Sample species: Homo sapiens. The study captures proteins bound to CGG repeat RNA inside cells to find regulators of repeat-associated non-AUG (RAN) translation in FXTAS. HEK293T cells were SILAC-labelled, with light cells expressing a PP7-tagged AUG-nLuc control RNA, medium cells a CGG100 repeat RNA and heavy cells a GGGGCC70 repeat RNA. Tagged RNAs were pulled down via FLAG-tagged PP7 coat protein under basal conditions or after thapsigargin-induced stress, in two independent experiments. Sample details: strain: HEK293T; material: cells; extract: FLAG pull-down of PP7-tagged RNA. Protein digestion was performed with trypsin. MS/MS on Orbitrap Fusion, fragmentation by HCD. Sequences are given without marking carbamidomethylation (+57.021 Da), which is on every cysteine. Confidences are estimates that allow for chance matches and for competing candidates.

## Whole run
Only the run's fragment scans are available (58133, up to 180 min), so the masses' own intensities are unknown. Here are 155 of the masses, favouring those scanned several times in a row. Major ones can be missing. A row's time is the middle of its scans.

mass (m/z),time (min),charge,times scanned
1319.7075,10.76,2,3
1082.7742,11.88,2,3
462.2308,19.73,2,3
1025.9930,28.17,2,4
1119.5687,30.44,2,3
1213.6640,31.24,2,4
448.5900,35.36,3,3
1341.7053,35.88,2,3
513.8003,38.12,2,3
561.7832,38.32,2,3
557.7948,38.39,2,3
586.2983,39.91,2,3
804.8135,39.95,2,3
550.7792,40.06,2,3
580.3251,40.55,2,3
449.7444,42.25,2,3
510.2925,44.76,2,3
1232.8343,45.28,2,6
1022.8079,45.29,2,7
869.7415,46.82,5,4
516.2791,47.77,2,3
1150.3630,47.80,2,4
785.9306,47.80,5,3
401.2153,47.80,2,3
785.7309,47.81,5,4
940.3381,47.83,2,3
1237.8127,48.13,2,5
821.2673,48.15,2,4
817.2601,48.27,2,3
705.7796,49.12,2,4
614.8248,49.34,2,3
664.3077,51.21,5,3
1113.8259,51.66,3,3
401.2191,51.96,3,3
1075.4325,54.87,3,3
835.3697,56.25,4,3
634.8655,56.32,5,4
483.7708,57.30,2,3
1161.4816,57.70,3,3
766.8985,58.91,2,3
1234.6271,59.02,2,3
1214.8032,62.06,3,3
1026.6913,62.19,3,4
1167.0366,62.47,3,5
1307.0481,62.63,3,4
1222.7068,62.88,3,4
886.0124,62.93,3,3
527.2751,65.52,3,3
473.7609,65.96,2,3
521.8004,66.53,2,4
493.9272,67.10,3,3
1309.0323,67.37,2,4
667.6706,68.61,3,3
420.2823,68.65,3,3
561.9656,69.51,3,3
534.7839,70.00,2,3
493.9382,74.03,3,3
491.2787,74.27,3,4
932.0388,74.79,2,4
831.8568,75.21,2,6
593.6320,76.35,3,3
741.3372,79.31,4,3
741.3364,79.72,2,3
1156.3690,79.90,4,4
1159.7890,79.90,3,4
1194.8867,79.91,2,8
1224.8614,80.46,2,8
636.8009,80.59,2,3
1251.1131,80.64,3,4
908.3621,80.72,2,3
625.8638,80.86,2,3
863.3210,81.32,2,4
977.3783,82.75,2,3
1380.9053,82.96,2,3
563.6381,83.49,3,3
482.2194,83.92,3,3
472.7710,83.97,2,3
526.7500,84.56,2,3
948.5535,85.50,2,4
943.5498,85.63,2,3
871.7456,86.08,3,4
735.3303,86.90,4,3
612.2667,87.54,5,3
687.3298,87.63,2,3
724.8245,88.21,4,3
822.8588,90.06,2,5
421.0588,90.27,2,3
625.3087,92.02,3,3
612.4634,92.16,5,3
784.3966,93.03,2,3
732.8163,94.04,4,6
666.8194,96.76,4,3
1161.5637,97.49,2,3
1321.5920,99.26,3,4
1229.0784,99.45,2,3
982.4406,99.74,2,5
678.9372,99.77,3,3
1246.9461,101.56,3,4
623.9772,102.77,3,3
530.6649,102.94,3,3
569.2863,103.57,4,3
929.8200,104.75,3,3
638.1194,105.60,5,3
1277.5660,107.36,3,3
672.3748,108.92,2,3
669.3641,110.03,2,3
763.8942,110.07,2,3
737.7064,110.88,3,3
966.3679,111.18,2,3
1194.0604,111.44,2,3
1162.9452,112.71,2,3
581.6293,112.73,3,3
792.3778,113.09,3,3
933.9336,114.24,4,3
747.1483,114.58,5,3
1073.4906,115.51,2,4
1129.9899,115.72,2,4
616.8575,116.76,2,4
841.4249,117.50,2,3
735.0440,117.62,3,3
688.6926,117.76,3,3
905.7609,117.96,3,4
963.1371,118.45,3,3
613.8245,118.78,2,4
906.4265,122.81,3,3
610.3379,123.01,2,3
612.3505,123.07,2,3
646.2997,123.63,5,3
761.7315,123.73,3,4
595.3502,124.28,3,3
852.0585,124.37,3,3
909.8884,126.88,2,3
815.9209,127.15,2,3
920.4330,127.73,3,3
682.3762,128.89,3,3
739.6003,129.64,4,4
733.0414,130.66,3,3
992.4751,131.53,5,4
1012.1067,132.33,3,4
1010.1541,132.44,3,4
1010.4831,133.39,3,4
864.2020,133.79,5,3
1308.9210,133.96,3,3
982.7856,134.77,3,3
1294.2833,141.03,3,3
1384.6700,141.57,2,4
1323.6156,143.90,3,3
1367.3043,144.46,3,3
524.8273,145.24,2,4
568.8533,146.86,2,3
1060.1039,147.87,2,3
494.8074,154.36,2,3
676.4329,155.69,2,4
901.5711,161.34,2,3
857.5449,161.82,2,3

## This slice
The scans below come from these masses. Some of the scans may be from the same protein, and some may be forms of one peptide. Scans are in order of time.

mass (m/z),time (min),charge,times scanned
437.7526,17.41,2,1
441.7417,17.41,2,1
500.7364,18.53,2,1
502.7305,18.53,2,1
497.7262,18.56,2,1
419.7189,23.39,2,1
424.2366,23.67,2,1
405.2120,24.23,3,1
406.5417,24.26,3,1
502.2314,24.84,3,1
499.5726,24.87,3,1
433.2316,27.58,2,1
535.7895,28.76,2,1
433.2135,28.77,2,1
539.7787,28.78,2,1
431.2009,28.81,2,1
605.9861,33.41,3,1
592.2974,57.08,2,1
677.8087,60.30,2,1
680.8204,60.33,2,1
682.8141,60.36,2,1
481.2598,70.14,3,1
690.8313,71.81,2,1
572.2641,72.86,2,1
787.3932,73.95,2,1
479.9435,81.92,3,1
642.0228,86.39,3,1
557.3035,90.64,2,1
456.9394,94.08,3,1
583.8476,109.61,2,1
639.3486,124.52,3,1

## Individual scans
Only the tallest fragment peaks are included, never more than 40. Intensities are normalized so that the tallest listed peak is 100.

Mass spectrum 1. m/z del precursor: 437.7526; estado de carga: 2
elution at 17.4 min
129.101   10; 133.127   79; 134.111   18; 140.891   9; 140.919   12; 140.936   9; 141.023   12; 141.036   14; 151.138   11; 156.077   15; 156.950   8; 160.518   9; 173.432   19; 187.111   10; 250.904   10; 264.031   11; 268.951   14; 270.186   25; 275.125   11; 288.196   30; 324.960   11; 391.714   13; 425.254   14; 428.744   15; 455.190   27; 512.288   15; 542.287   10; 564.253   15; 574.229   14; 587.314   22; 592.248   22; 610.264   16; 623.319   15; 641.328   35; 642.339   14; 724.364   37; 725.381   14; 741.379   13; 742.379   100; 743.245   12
Putative IDs:
* K(+4)TESHHK(+4) (99%)
Source protein: Histone H2A type 1-C (H2AC6, Q93077) (or a close relative)
Assigned peaks: y1-H2O (133.127) | y1-NH3 (134.111) | y1 (151.138) | y2-H2O (270.186) | internal HH (275.125) | y2 (288.196) | y3 (425.254) | p-H2O(2+) (428.744) | internal TESH (455.190) | y4 (512.288) | b5 (587.314) | y5-H2O (623.319) | y5 (641.328) | b6 (724.364) | y6 (742.379)

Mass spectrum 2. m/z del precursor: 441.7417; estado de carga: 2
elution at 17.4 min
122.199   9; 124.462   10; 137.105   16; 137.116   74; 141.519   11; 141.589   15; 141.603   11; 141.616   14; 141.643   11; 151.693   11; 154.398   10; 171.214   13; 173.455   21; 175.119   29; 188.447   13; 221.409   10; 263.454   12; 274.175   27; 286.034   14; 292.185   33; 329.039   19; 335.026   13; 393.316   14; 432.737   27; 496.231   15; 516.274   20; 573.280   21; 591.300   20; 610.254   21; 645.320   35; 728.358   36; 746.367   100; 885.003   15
Putative IDs:
* K(+8)TESHHK(+8) (99%)
Source protein: Histone H2A type 1-C (H2AC6, Q93077) (or a close relative)
Assigned peaks: y1-H2O (137.116) | y2-H2O (274.175) | y2 (292.185) | p-H2O(2+) (432.737) | y4 (516.274) | b5-H2O (573.280) | b5 (591.300) | y5 (645.320) | b6 (728.358) | y6 (746.367)

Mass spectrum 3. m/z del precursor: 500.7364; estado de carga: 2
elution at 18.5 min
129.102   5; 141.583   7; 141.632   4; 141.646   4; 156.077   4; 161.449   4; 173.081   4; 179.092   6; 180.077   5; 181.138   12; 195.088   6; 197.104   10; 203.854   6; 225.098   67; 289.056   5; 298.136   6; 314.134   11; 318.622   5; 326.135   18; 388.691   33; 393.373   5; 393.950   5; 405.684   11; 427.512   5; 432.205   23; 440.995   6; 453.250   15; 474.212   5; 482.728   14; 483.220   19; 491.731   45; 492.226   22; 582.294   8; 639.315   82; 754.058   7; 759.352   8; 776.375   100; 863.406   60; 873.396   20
Putative IDs:
* HSHGETGNR(+6) (99%)
Source protein: ATP-dependent RNA helicase DDX42 (DDX42, Q86XP3)
Assigned peaks: y1 (181.138) | internal HG (195.088) | a2 (197.104) | b2 (225.098) | y7(2+) (388.691) | y8(2+) (432.205) | y4 (453.250) | p-H2O(2+) (491.731) | p-NH3(2+) (492.226) | y5 (582.294) | y6 (639.315) | y7-NH3 (759.352) | y7 (776.375) | y8 (863.406)

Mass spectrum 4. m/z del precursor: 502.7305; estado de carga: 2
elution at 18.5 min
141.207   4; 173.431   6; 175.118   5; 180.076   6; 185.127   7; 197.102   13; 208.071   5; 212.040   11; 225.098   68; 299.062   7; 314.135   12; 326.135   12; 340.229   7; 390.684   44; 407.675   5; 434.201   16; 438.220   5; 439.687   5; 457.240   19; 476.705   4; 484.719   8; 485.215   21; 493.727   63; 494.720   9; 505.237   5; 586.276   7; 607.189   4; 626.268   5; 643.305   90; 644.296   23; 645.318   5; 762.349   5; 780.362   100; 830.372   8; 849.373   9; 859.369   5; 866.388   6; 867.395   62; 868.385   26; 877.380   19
Relative to scan 3, the neutral mass is about 3.99 Da heavier. Shared peaks include that scan's b2. Moved by the same mass: scan 3's y1 to 185.127, y4 to 457.240, y5 to 586.276, y6 to 643.305, y7 to 780.362.
Putative IDs:
* HSHGETGNR(+10) (99%)
Source protein: ATP-dependent RNA helicase DDX42 (DDX42, Q86XP3)
Assigned peaks: y1 (185.127) | a2 (197.102) | b2 (225.098) | y7(2+) (390.684) | y8(2+) (434.201) | y4 (457.240) | p-H2O(2+) (493.727) | y5 (586.276) | y6 (643.305) | y7-H2O (762.349) | y7 (780.362) | y8 (867.395)

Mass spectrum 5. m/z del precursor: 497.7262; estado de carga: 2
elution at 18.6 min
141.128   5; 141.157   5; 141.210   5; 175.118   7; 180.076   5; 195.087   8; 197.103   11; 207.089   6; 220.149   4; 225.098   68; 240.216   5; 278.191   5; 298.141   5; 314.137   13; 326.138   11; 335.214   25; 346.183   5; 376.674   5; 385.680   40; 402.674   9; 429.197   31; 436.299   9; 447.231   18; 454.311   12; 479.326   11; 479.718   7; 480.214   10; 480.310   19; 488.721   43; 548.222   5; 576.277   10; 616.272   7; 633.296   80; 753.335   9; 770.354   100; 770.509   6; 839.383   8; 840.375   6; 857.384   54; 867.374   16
Relative to scan 3, the neutral mass is about 6.02 Da lighter. Shared peaks include scan 3's b2. Shifted by that mass: that scan's y1 to 175.118, y4 to 447.231, y5 to 576.277, y6 to 633.296, y7 to 770.354.
Putative IDs:
* HSHGETGNR (99%)
Source protein: ATP-dependent RNA helicase DDX42 (DDX42, Q86XP3)
Assigned peaks: y1 (175.118) | internal HG (195.087) | a2 (197.103) | b2-H2O (207.089) | b2 (225.098) | y3 (346.183) | y7-H2O(2+) (376.674) | y7(2+) (385.680) | y8(2+) (429.197) | y4 (447.231) | p-H2O(2+) (488.721) | b5 (548.222) | y5 (576.277) | y6-NH3 (616.272) | y6 (633.296) | y7-NH3 (753.335) | y7 (770.354) | y8-H2O (839.383) | y8 (857.384)

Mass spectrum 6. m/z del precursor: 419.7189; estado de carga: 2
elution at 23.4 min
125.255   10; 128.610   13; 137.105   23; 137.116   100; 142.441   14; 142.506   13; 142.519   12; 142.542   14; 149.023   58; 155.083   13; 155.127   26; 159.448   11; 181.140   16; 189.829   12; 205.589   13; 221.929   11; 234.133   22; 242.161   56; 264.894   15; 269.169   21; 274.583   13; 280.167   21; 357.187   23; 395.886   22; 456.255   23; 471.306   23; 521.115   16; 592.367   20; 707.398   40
Putative IDs:
* MDK(+8)VDSK(+8) (99%)
Source protein: ATP-dependent RNA helicase DDX42 (DDX42, Q86XP3)
Assigned peaks: y1-H2O (137.116) | y1 (155.127) | y2 (242.161) | y3 (357.187) | y4 (456.255) | y5 (592.367) | y6 (707.398)

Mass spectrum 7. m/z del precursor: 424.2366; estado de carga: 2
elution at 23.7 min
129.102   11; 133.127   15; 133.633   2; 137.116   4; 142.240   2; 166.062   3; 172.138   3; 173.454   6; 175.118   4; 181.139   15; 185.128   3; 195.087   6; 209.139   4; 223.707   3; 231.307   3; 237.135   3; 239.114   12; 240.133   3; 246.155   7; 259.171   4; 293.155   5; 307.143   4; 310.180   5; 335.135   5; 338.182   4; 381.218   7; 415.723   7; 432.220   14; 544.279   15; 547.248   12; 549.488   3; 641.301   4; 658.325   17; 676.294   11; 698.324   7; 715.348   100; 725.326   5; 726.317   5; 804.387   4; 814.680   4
Putative IDs:
* K(+4)GNYAER(+6) (99%)
Source protein: Histone H2A type 1-C (H2AC6, Q93077) (or a close relative)
Assigned peaks: b2-H2O (172.138) | y1 (181.139) | y2-NH3 (293.155) | y2 (310.180) | internal GNY (335.135) | y3 (381.218) | p-NH3(2+) (415.723) | y4 (544.279) | y5-NH3 (641.301) | y5 (658.325) | y6-NH3 (698.324) | y6 (715.348)

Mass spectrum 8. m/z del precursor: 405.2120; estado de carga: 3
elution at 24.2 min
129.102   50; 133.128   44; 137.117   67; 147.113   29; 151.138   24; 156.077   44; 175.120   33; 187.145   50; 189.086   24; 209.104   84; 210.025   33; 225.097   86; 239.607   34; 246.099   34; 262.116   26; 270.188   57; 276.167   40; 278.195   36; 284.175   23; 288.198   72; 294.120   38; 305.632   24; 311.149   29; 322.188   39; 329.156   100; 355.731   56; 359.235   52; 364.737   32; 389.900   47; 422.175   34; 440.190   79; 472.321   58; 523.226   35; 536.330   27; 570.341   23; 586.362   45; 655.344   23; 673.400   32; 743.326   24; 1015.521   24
Putative IDs:
* HSSQTSNLAHK(+4) (99%)
Source protein: Cyclin-T1 (CCNT1, O60563)
Assigned peaks: y1-H2O (133.128) | y1 (151.138) | b2 (225.097) | b5-H2O(2+) (262.116) | y2-H2O (270.188) | y2 (288.198) | b3-H2O (294.120) | b6-H2O(2+) (305.632) | internal LAH (322.188) | y3 (359.235) | b4-H2O (422.175) | b4 (440.190) | y4 (472.321) | b5-H2O (523.226) | y5 (586.362) | y6 (673.400)

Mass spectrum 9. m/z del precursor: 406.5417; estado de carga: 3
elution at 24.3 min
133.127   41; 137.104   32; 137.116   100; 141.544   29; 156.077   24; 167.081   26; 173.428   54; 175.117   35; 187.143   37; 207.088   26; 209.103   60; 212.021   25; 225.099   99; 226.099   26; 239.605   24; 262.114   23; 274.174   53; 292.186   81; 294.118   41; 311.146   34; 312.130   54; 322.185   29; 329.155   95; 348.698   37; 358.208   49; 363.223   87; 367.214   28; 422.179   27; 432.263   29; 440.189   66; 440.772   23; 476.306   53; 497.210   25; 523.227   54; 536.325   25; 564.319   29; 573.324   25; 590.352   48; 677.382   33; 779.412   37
Relative to scan 8, this peptide measures about 3.99 Da heavier. Recurring here: scan 8's b2 and b4. Shifted by that mass: scan 8's y2 to 292.186, y3 to 363.223, y4 to 476.306, y5 to 590.352, y6 to 677.382.
Putative IDs:
* HSSQTSNLAHK(+8) (99%)
Source protein: Cyclin-T1 (CCNT1, O60563)
Assigned peaks: y1-H2O (137.116) | b2-H2O (207.088) | internal AH (209.103) | b2 (225.099) | b5-H2O(2+) (262.114) | y2-H2O (274.174) | y2 (292.186) | b3-H2O (294.118) | b3 (312.130) | internal LAH (322.185) | y3 (363.223) | b4-H2O (422.179) | b4 (440.189) | y4 (476.306) | b5-H2O (523.227) | y5-NH3 (573.324) | y5 (590.352) | y6 (677.382)

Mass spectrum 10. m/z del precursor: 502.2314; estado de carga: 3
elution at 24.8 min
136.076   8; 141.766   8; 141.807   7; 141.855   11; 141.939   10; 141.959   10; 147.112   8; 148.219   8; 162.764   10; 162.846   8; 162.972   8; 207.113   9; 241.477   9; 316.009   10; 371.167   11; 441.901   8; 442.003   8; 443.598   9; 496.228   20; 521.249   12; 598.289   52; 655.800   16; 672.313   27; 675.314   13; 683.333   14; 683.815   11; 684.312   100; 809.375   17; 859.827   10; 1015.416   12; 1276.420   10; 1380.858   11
Putative IDs:
* HGDGYR(+10)HPESSSR(+10) (90%)
Source protein: ATP-dependent RNA helicase DDX42 (DDX42, Q86XP3)
Assigned peaks: imm Y (136.076) | p-H2O(3+) (496.228) | y10(2+) (598.289) | y11(2+) (655.800) | y6 (672.313) | y12-H2O(2+) (675.314) | y12(2+) (684.312) | y7 (809.375)

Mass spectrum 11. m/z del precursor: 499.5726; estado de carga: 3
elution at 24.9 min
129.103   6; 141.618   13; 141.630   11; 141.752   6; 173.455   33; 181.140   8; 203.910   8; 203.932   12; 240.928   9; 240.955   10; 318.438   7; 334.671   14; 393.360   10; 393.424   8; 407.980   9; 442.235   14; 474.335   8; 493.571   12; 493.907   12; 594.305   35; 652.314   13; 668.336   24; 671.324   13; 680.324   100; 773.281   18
Putative IDs:
* HGDGYR(+6)HPESSSR(+6) (80%)
* something else (20%)
Source protein: ATP-dependent RNA helicase DDX42 (DDX42, Q86XP3), if the peptide is right
Assigned peaks: y1 (181.140) | y6(2+) (334.671) | y4 (442.235) | p-H2O(3+) (493.571) | p-NH3(3+) (493.907) | y10(2+) (594.305) | y6 (668.336) | y12-H2O(2+) (671.324) | y12(2+) (680.324)

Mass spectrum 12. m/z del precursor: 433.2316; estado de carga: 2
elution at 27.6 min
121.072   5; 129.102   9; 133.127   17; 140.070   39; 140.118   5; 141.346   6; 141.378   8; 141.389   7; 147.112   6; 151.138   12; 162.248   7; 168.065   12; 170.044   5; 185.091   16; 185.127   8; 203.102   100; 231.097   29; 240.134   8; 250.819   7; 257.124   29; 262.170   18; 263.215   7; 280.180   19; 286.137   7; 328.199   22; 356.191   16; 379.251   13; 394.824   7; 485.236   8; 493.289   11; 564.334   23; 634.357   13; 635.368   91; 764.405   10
Putative IDs:
* TEAANVEK(+4) (99%)
Source protein: Regulator of nonsense transcripts 1 (UPF1, Q92900)
Assigned peaks: y1-H2O (133.127) | y1 (151.138) | a2 (203.102) | b2 (231.097) | internal AAN (257.124) | y2-H2O (262.170) | y2 (280.180) | internal AANV (356.191) | y3 (379.251) | y4 (493.289) | y5 (564.334) | y6 (635.368) | y7 (764.405)

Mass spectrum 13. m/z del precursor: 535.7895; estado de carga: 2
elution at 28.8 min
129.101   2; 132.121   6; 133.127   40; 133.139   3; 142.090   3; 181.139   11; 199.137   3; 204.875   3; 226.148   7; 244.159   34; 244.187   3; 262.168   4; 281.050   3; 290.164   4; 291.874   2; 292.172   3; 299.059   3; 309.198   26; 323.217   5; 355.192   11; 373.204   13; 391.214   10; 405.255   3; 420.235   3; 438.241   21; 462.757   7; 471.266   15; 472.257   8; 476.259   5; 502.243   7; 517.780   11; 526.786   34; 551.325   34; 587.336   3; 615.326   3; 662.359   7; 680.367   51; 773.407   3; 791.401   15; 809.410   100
Putative IDs:
* K(+4)EEEEIQR(+6) (65%)
* EK(+4)EEEIQR(+6) (30%)
Source protein: Coiled-coil domain-containing protein 191 (CCDC191, Q8NCU4), if the peptide is right
Assigned peaks, assuming the first: y1 (181.139) | b2-H2O (244.159) | b2 (262.168) | y2-NH3 (292.172) | y2 (309.198) | b3-H2O (373.204) | b3 (391.214) | y3-NH3 (405.255) | b4-H2O (502.243) | p-H2O(2+) (526.786) | y4 (551.325) | y5-H2O (662.359) | y5 (680.367) | y6-H2O (791.401) | y6 (809.410)

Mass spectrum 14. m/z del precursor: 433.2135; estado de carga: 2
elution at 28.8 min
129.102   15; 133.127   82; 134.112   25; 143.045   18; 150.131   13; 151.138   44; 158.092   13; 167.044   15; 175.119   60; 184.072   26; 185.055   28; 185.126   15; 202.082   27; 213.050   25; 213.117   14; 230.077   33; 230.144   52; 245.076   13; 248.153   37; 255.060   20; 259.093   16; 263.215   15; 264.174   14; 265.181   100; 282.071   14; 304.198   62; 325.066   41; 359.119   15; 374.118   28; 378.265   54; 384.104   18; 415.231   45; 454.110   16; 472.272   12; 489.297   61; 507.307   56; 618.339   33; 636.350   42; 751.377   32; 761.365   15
Putative IDs:
* NDEELNK(+4) (99%)
Source protein: Histone H2A type 1-C (H2AC6, Q93077) (or a close relative)
Assigned peaks: y1-H2O (133.127) | y1-NH3 (134.112) | y1 (151.138) | a2 (202.082) | b2-NH3 (213.050) | b2 (230.077) | internal DE (245.076) | y2-NH3 (248.153) | internal EE (259.093) | y2 (265.181) | b3 (359.119) | internal DEE (374.118) | y3 (378.265) | y4-H2O (489.297) | y4 (507.307) | y5-H2O (618.339) | y5 (636.350) | y6 (751.377)

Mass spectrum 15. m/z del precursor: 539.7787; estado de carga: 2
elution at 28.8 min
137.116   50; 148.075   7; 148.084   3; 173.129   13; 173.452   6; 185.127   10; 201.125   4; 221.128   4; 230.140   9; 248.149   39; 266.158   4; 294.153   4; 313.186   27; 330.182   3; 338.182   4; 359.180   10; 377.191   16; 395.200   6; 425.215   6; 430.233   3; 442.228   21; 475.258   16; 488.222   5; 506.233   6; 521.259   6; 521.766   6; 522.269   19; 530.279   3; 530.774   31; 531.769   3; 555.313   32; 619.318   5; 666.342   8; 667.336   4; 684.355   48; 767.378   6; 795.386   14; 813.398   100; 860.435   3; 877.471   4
Putative IDs:
* EK(+8)EEEIQR(+10) (60%)
* K(+8)EEEEIQR(+10) (10%)
* something else (30%)
Assigned peaks, assuming the first: y1 (185.127) | b2-H2O (248.149) | b2 (266.158) | y2 (313.186) | b3-H2O (377.191) | b3 (395.200) | y7(2+) (475.258) | b4-H2O (506.233) | p-H2O(2+) (530.774) | y4 (555.313) | y5-H2O (666.342) | y5 (684.355) | y6-H2O (795.386) | y6 (813.398)

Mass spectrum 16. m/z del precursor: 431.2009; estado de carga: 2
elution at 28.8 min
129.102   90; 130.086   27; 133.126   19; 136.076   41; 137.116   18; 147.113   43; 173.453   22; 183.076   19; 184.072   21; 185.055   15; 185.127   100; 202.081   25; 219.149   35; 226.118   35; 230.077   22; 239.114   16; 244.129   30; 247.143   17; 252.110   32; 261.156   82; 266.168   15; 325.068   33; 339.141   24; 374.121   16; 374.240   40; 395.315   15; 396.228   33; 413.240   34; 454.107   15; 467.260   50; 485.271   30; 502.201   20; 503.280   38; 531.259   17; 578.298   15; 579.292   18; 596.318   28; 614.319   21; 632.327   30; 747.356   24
Relative to scan 14, this peptide measures about 4.03 Da lighter. Recurring here: that scan's b2. Moved by the same mass: scan 14's y1 to 147.113, y2 to 261.156, y3 to 374.240, y4 to 503.280, y5 to 632.327.
Putative IDs:
* NDEELNK (99%)
Source protein: Histone H2A type 1-C (H2AC6, Q93077) (or a close relative)
Assigned peaks: y1-H2O (129.102) | y1-NH3 (130.086) | y1 (147.113) | a2 (202.081) | b2 (230.077) | y2-NH3 (244.129) | y2 (261.156) | internal DEE (374.121) | y3 (374.240) | y4-H2O (485.271) | y4 (503.280) | y5-H2O (614.319) | y5 (632.327) | y6 (747.356)

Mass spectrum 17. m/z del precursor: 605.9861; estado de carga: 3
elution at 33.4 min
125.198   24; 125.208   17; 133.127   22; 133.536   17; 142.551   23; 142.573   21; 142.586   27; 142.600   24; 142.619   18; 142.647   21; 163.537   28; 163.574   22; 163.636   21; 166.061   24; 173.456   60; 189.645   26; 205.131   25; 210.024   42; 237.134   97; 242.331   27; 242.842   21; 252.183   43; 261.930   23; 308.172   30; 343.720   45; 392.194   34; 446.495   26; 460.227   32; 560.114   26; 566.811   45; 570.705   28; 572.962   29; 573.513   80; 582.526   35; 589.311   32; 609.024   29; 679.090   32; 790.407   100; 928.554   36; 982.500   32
Putative IDs:
* VHAAADK(+4)HNSVEDSVTK(+4) (55%)
* something else (45%)
Source protein: Cyclin-T1 (CCNT1, O60563), if the peptide is right
Assigned peaks: y1-H2O (133.127) | b2 (237.134) | y2 (252.183) | b3 (308.172) | y16(3+) (572.962) | y15(2+) (790.407) | y9 (982.500)

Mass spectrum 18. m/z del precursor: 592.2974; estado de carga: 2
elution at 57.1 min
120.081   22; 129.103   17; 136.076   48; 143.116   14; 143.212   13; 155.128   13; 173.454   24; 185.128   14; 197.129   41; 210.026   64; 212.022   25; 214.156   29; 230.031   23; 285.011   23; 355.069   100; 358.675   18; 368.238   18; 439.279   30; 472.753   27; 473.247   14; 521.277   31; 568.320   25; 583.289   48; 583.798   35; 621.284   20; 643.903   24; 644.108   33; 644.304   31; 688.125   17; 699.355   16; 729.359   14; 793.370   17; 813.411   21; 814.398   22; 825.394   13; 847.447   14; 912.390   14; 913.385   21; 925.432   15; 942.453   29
Putative IDs:
* QLENMEANVK(+8) (99%)
Source protein: Cyclin-T1 (CCNT1, O60563)
Assigned peaks: y1 (155.128) | a2 (214.156) | y3 (368.238) | y4 (439.279) | y5 (568.320) | p-H2O(2+) (583.289) | y6 (699.355) | y7 (813.411) | b8-H2O (912.390) | b8-NH3 (913.385) | y8-NH3 (925.432) | y8 (942.453)

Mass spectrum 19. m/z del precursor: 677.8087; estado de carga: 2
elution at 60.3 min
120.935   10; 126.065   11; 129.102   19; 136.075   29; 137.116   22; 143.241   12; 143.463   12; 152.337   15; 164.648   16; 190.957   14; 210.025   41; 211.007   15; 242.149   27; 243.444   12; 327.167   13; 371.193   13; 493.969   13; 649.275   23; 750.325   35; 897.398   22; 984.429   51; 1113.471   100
Putative IDs:
* IQESFTSEEER (99%)
Source protein: Partitioning defective 3 homolog (PARD3, Q8TEW0)
Assigned peaks: b2 (242.149) | b3 (371.193) | y5 (649.275) | y6 (750.325) | y7 (897.398) | y8 (984.429) | y9 (1113.471)

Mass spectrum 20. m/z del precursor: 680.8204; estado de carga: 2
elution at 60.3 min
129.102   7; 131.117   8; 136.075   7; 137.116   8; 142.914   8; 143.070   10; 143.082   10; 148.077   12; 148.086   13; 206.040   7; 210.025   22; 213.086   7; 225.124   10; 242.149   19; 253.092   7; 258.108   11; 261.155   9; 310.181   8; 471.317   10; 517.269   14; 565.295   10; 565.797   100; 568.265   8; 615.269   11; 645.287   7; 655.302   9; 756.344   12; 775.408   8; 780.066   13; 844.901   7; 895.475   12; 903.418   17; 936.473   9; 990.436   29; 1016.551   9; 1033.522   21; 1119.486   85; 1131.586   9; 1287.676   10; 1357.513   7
Compared with scan 19, the neutral mass is about 6.02 Da heavier. Recurring here: scan 19's b2. Moved by the same mass: scan 19's y5 to 655.302, y6 to 756.344, y7 to 903.418, y8 to 990.436, y9 to 1119.486.
Putative IDs:
* IQESFTSEEER(+6) (99%)
Source protein: Partitioning defective 3 homolog (PARD3, Q8TEW0)
Assigned peaks: b2-NH3 (225.124) | b2 (242.149) | y2 (310.181) | y4 (568.265) | y10-H2O(2+) (615.269) | y5 (655.302) | y6 (756.344) | y7 (903.418) | y8 (990.436) | y9 (1119.486)

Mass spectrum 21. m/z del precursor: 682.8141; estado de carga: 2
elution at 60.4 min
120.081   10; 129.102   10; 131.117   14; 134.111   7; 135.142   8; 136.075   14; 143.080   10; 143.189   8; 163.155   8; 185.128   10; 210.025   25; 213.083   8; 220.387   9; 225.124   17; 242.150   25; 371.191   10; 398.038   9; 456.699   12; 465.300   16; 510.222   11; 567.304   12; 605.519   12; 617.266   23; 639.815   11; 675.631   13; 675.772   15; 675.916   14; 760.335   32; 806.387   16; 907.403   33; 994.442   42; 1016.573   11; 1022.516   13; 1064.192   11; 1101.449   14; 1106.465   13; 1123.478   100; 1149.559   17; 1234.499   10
Relative to scan 19, this peptide measures about 10.01 Da heavier. Shared peaks include that scan's b2 and b3. Shifted by that mass: that scan's y6 to 760.335, y7 to 907.403, y8 to 994.442, y9 to 1123.478.
Putative IDs:
* IQESFTSEEER(+10) (99%)
Source protein: Partitioning defective 3 homolog (PARD3, Q8TEW0)
Assigned peaks: imm F (120.081) | y1 (185.128) | b2-NH3 (225.124) | b2 (242.150) | b3 (371.191) | y10-H2O(2+) (617.266) | y6 (760.335) | y7 (907.403) | y8 (994.442) | y9 (1123.478) | y10-NH3 (1234.499)

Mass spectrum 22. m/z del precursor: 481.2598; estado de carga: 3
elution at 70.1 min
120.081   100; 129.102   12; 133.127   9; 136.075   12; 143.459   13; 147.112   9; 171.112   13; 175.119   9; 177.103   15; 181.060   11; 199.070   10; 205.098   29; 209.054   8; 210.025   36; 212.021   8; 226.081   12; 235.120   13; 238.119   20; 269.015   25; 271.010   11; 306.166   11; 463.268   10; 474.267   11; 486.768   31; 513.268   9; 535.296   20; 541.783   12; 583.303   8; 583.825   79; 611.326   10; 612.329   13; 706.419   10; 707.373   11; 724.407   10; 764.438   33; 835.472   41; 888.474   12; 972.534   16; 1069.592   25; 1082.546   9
Putative IDs:
* FGAPPHAGGGIGLER(+6) (90%)
Source protein: Aspartate--tRNA ligase, cytoplasmic (DARS1, P14868)
Assigned peaks: imm F (120.081) | internal GI (171.112) | a2 (177.103) | b2 (205.098) | internal PH (235.120) | y4-NH3 (463.268) | y10(2+) (486.768) | y11(2+) (535.296) | y12(2+) (583.825) | y8 (764.438) | y9 (835.472) | y10 (972.534) | y11 (1069.592)

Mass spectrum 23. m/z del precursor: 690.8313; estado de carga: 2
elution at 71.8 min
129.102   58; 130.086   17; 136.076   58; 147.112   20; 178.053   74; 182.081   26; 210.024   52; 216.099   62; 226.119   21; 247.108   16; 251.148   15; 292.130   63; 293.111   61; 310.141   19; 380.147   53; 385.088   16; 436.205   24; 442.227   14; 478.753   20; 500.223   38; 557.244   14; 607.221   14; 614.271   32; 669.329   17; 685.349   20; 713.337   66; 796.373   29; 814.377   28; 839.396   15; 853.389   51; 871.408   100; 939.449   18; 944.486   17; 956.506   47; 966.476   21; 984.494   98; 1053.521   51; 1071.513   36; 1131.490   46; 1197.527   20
Putative IDs:
* AYQHGGVTGLSQY (99%)
Source protein: Regulator of nonsense transcripts 1 (UPF1, Q92900)
Assigned peaks: imm Y (136.076) | y1 (182.081) | internal SQ (216.099) | y2-H2O (292.130) | y2-NH3 (293.111) | y2 (310.141) | y3-NH3 (380.147) | b9(2+) (436.205) | b4 (500.223) | b5 (557.244) | b6 (614.271) | b7 (713.337) | b8-H2O (796.373) | b8 (814.377) | b9-H2O (853.389) | b9 (871.408) | b10-H2O (966.476) | b10 (984.494) | b11-H2O (1053.521) | b11 (1071.513)

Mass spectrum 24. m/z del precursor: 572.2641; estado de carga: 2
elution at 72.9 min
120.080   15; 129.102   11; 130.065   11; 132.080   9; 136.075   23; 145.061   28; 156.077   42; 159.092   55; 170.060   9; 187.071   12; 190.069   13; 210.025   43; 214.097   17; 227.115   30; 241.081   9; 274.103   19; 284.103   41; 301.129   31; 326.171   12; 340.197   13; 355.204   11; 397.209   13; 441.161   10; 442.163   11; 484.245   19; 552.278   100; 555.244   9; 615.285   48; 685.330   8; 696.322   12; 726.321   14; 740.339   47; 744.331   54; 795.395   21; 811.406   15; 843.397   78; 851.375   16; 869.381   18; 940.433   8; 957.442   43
Putative IDs:
* WNVEMESSR(+6) (99%)
Source protein: Protein IWS1 homolog (IWS1, Q96ST2)
Assigned peaks: imm W (159.092) | b2-NH3 (284.103) | b2 (301.129) | y3 (355.204) | y4 (484.245) | y5 (615.285) | y6-H2O (726.321) | y6 (744.331) | y7 (843.397) | y8 (957.442)

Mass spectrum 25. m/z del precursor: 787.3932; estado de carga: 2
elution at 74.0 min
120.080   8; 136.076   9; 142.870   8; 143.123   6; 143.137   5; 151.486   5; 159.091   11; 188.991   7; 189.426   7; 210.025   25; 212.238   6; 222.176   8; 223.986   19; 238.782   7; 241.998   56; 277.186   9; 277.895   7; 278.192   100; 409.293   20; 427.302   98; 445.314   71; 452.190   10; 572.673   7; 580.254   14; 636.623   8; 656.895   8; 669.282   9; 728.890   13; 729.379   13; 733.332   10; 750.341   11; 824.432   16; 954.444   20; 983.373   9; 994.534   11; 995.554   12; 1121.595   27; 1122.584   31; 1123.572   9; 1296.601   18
Putative IDs:
* ANEHQGIGFLNDPR(+6) (65%)
* something else (35%)
Source protein: Regulator of nonsense transcripts 1 (UPF1, Q92900), if the peptide is right
Assigned peaks: imm F (120.080) | y2 (278.192) | b4 (452.190) | b5 (580.254) | b7-NH3 (733.332) | b7 (750.341) | y7 (824.432) | b9 (954.444) | y9 (994.534) | y10 (1122.584) | b12 (1296.601)

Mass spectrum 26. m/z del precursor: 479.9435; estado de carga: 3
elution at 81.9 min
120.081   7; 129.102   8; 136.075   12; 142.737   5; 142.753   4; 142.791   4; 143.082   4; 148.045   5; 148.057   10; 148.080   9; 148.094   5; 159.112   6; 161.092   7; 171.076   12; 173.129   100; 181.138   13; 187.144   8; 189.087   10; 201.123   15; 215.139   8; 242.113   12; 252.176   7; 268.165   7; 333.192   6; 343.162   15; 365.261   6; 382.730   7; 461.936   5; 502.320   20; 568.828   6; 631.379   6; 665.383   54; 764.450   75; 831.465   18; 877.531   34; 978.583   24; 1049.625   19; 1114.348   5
Putative IDs:
* TVTSATIVYHLAR(+6) (99%)
Source protein: Regulator of nonsense transcripts 1 (UPF1, Q92900)
Assigned peaks: imm Y (136.075) | internal TS-CO (161.092) | internal TS-H2O (171.076) | a2 (173.129) | y1 (181.138) | internal TI-CO (187.144) | internal TS (189.087) | b2 (201.123) | internal TI (215.139) | y2 (252.176) | y5(2+) (333.192) | y3 (365.261) | y6(2+) (382.730) | y4 (502.320) | y10(2+) (568.828) | y5 (665.383) | y6 (764.450) | y7 (877.531) | y8 (978.583) | y9 (1049.625)

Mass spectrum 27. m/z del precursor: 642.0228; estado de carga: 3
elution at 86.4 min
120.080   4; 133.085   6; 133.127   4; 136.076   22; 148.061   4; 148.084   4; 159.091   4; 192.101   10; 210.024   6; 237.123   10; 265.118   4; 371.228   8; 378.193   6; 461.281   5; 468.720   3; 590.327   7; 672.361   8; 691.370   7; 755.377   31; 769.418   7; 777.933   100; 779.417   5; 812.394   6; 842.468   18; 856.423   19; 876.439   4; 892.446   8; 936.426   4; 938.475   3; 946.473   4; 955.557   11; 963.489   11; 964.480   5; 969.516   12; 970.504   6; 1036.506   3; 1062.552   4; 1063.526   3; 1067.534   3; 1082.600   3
Putative IDs:
* AGAK(+4)PDQIGIITPYEGQR(+6) (90%)
Source protein: Regulator of nonsense transcripts 1 (UPF1, Q92900)
Assigned peaks: imm Y (136.076) | y6(2+) (378.193) | b7 (672.361) | y6 (755.377) | b9 (842.468) | y7 (856.423) | b10 (955.557) | y8 (969.516) | y9 (1082.600)

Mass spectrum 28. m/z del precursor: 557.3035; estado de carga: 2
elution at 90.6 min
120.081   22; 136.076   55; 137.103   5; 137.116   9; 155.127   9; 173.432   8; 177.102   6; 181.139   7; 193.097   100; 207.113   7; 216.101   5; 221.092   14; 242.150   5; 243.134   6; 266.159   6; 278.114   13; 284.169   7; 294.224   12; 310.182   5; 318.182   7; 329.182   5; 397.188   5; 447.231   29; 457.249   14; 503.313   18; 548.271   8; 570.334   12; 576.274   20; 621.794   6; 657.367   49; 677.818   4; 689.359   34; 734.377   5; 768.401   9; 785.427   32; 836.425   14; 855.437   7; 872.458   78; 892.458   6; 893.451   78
Putative IDs:
* AGLSQSLFER(+6) (99%)
Source protein: Regulator of nonsense transcripts 1 (UPF1, Q92900)
Assigned peaks: imm F (120.081) | y1 (181.139) | b3 (242.150) | y2 (310.182) | b4 (329.182) | y4 (570.334) | y6-NH3 (768.401) | y6 (785.427) | y7-NH3 (855.437) | y7 (872.458)

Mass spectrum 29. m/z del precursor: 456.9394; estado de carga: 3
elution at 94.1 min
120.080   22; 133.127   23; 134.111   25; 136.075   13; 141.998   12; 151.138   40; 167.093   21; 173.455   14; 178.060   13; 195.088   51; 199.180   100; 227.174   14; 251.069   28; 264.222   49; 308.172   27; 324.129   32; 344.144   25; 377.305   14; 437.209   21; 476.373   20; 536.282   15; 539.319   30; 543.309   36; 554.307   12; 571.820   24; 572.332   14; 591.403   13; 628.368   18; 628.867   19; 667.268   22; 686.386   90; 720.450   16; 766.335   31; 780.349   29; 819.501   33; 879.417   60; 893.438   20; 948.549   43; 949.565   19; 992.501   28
Putative IDs:
* LLGHEVEDVIIK(+4) (99%)
Source protein: Regulator of nonsense transcripts 1 (UPF1, Q92900)
Assigned peaks: y1-H2O (133.127) | y1-NH3 (134.111) | y1 (151.138) | internal GH-CO (167.093) | internal GH (195.088) | a2 (199.180) | b2 (227.174) | y2 (264.222) | internal LGH (308.172) | internal GHE (324.129) | internal VED (344.144) | y3 (377.305) | y4 (476.373) | y9(2+) (543.309) | y10(2+) (571.820) | y5 (591.403) | y11(2+) (628.368) | y11(2+)+i (628.867) | y6 (720.450) | y7 (819.501) | b8 (893.438) | y8 (948.549) | b9 (992.501)

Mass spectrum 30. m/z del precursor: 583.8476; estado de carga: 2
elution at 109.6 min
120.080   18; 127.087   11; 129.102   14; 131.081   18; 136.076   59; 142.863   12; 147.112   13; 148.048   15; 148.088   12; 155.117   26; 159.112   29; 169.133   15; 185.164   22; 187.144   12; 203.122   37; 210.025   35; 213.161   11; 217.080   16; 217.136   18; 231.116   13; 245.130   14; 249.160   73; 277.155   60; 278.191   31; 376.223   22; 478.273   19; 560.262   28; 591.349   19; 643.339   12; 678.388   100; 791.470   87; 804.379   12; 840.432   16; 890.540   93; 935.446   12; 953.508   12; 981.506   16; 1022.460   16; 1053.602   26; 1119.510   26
Putative IDs:
* IYVISLAEPR(+6) (99%)
Source protein: Aspartate--tRNA ligase, cytoplasmic (DARS1, P14868)
Assigned peaks: imm Y (136.076) | internal VI-CO (185.164) | internal VI (213.161) | a2 (249.160) | b2 (277.155) | y2 (278.191) | b3 (376.223) | y4 (478.273) | y6 (678.388) | y7 (791.470) | y8 (890.540) | y9 (1053.602)

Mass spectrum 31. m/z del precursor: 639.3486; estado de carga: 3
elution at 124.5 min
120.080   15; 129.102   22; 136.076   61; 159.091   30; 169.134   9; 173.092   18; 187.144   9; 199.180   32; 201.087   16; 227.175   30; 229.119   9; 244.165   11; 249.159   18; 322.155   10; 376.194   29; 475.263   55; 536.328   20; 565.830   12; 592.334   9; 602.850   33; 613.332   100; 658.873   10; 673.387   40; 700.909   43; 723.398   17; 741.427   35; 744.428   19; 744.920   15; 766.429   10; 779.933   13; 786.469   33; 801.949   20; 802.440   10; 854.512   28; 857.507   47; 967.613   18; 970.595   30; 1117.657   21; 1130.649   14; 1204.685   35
Putative IDs:
* EAIDSPVSFLALHNQIR(+6) (99%)
Source protein: Regulator of nonsense transcripts 1 (UPF1, Q92900)
Assigned peaks: imm F (120.080) | a2 (173.092) | b2 (201.087) | y4 (536.328) | y10(2+) (602.850) | y5 (673.387) | y12(2+) (700.909) | y13(2+) (744.428) | y6 (786.469) | y14(2+) (801.949) | y7 (857.507) | y8 (970.595) | y9 (1117.657) | y10 (1204.685)

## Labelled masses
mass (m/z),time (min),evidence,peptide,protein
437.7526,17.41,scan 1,K(+4)TESHHK(+4),H2AC6 (or a close relative)
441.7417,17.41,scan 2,K(+8)TESHHK(+8),H2AC6 (or a close relative)
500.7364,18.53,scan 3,HSHGETGNR(+6),DDX42
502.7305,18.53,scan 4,HSHGETGNR(+10),DDX42
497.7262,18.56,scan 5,HSHGETGNR,DDX42
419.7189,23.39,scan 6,MDK(+8)VDSK(+8),DDX42
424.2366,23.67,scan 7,K(+4)GNYAER(+6),H2AC6 (or a close relative)
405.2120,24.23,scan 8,HSSQTSNLAHK(+4),CCNT1
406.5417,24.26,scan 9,HSSQTSNLAHK(+8),CCNT1
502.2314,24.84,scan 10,HGDGYR(+10)HPESSSR(+10),DDX42
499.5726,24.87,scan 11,HGDGYR(+6)HPESSSR(+6) (uncertain),"DDX42, if the peptide is right"
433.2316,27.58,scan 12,TEAANVEK(+4),UPF1
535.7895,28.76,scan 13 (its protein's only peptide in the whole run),K(+4)EEEEIQR(+6) (uncertain),"CCDC191, if the peptide is right (rests on one peptide)"
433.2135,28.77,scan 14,NDEELNK(+4),H2AC6 (or a close relative)
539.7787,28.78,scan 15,EK(+8)EEEIQR(+10) (uncertain),-
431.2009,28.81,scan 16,NDEELNK,H2AC6 (or a close relative)
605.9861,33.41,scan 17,VHAAADK(+4)HNSVEDSVTK(+4) (uncertain),"CCNT1, if the peptide is right"
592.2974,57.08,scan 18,QLENMEANVK(+8),CCNT1
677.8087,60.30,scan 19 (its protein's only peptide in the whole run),IQESFTSEEER,PARD3 (rests on one peptide)
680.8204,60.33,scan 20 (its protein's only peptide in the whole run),IQESFTSEEER(+6),PARD3 (rests on one peptide)
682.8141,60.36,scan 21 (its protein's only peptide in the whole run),IQESFTSEEER(+10),PARD3 (rests on one peptide)
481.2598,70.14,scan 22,FGAPPHAGGGIGLER(+6),DARS1
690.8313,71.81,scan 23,AYQHGGVTGLSQY,UPF1
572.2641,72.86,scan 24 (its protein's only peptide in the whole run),WNVEMESSR(+6),IWS1 (rests on one peptide)
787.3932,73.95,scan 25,ANEHQGIGFLNDPR(+6) (uncertain),"UPF1, if the peptide is right"
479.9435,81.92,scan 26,TVTSATIVYHLAR(+6),UPF1
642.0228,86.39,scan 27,AGAK(+4)PDQIGIITPYEGQR(+6),UPF1
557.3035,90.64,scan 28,AGLSQSLFER(+6),UPF1
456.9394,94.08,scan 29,LLGHEVEDVIIK(+4),UPF1
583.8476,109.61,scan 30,IYVISLAEPR(+6),DARS1
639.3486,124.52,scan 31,EAIDSPVSFLALHNQIR(+6),UPF1

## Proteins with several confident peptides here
- Scans 1, 2, 7, 14 and 16: 3 peptides of Histone H2A type 1-C (H2AC6, Q93077). These scans cover residues 37-43, 90-96 and 120-126 of its 130 residues. Each could also come from a close relative.
- Scans 3, 4, 5, 6 and 10: 3 peptides of ATP-dependent RNA helicase DDX42 (DDX42, Q86XP3). These scans cover residues 819-827, 840-852 and 909-915 of its 938 residues. Scan 11 may belong here too.
- Scans 8, 9 and 18: 2 peptides of Cyclin-T1 (CCNT1, O60563). These scans cover residues 406-415 and 547-557 of its 726 residues. Scan 17 may belong here too.
- Scans 12, 23, 26, 27, 28, 29 and 31: 7 peptides of Regulator of nonsense transcripts 1 (UPF1, Q92900). These scans cover residues 456-467, 510-522, 561-577, 689-698, 779-786, 794-811 and 1117-1129 of its 1129 residues. Scan 25 may belong here too.
- Scans 22 and 30: 2 peptides of Aspartate--tRNA ligase, cytoplasmic (DARS1, P14868). These scans cover residues 142-151 and 461-475 of its 501 residues.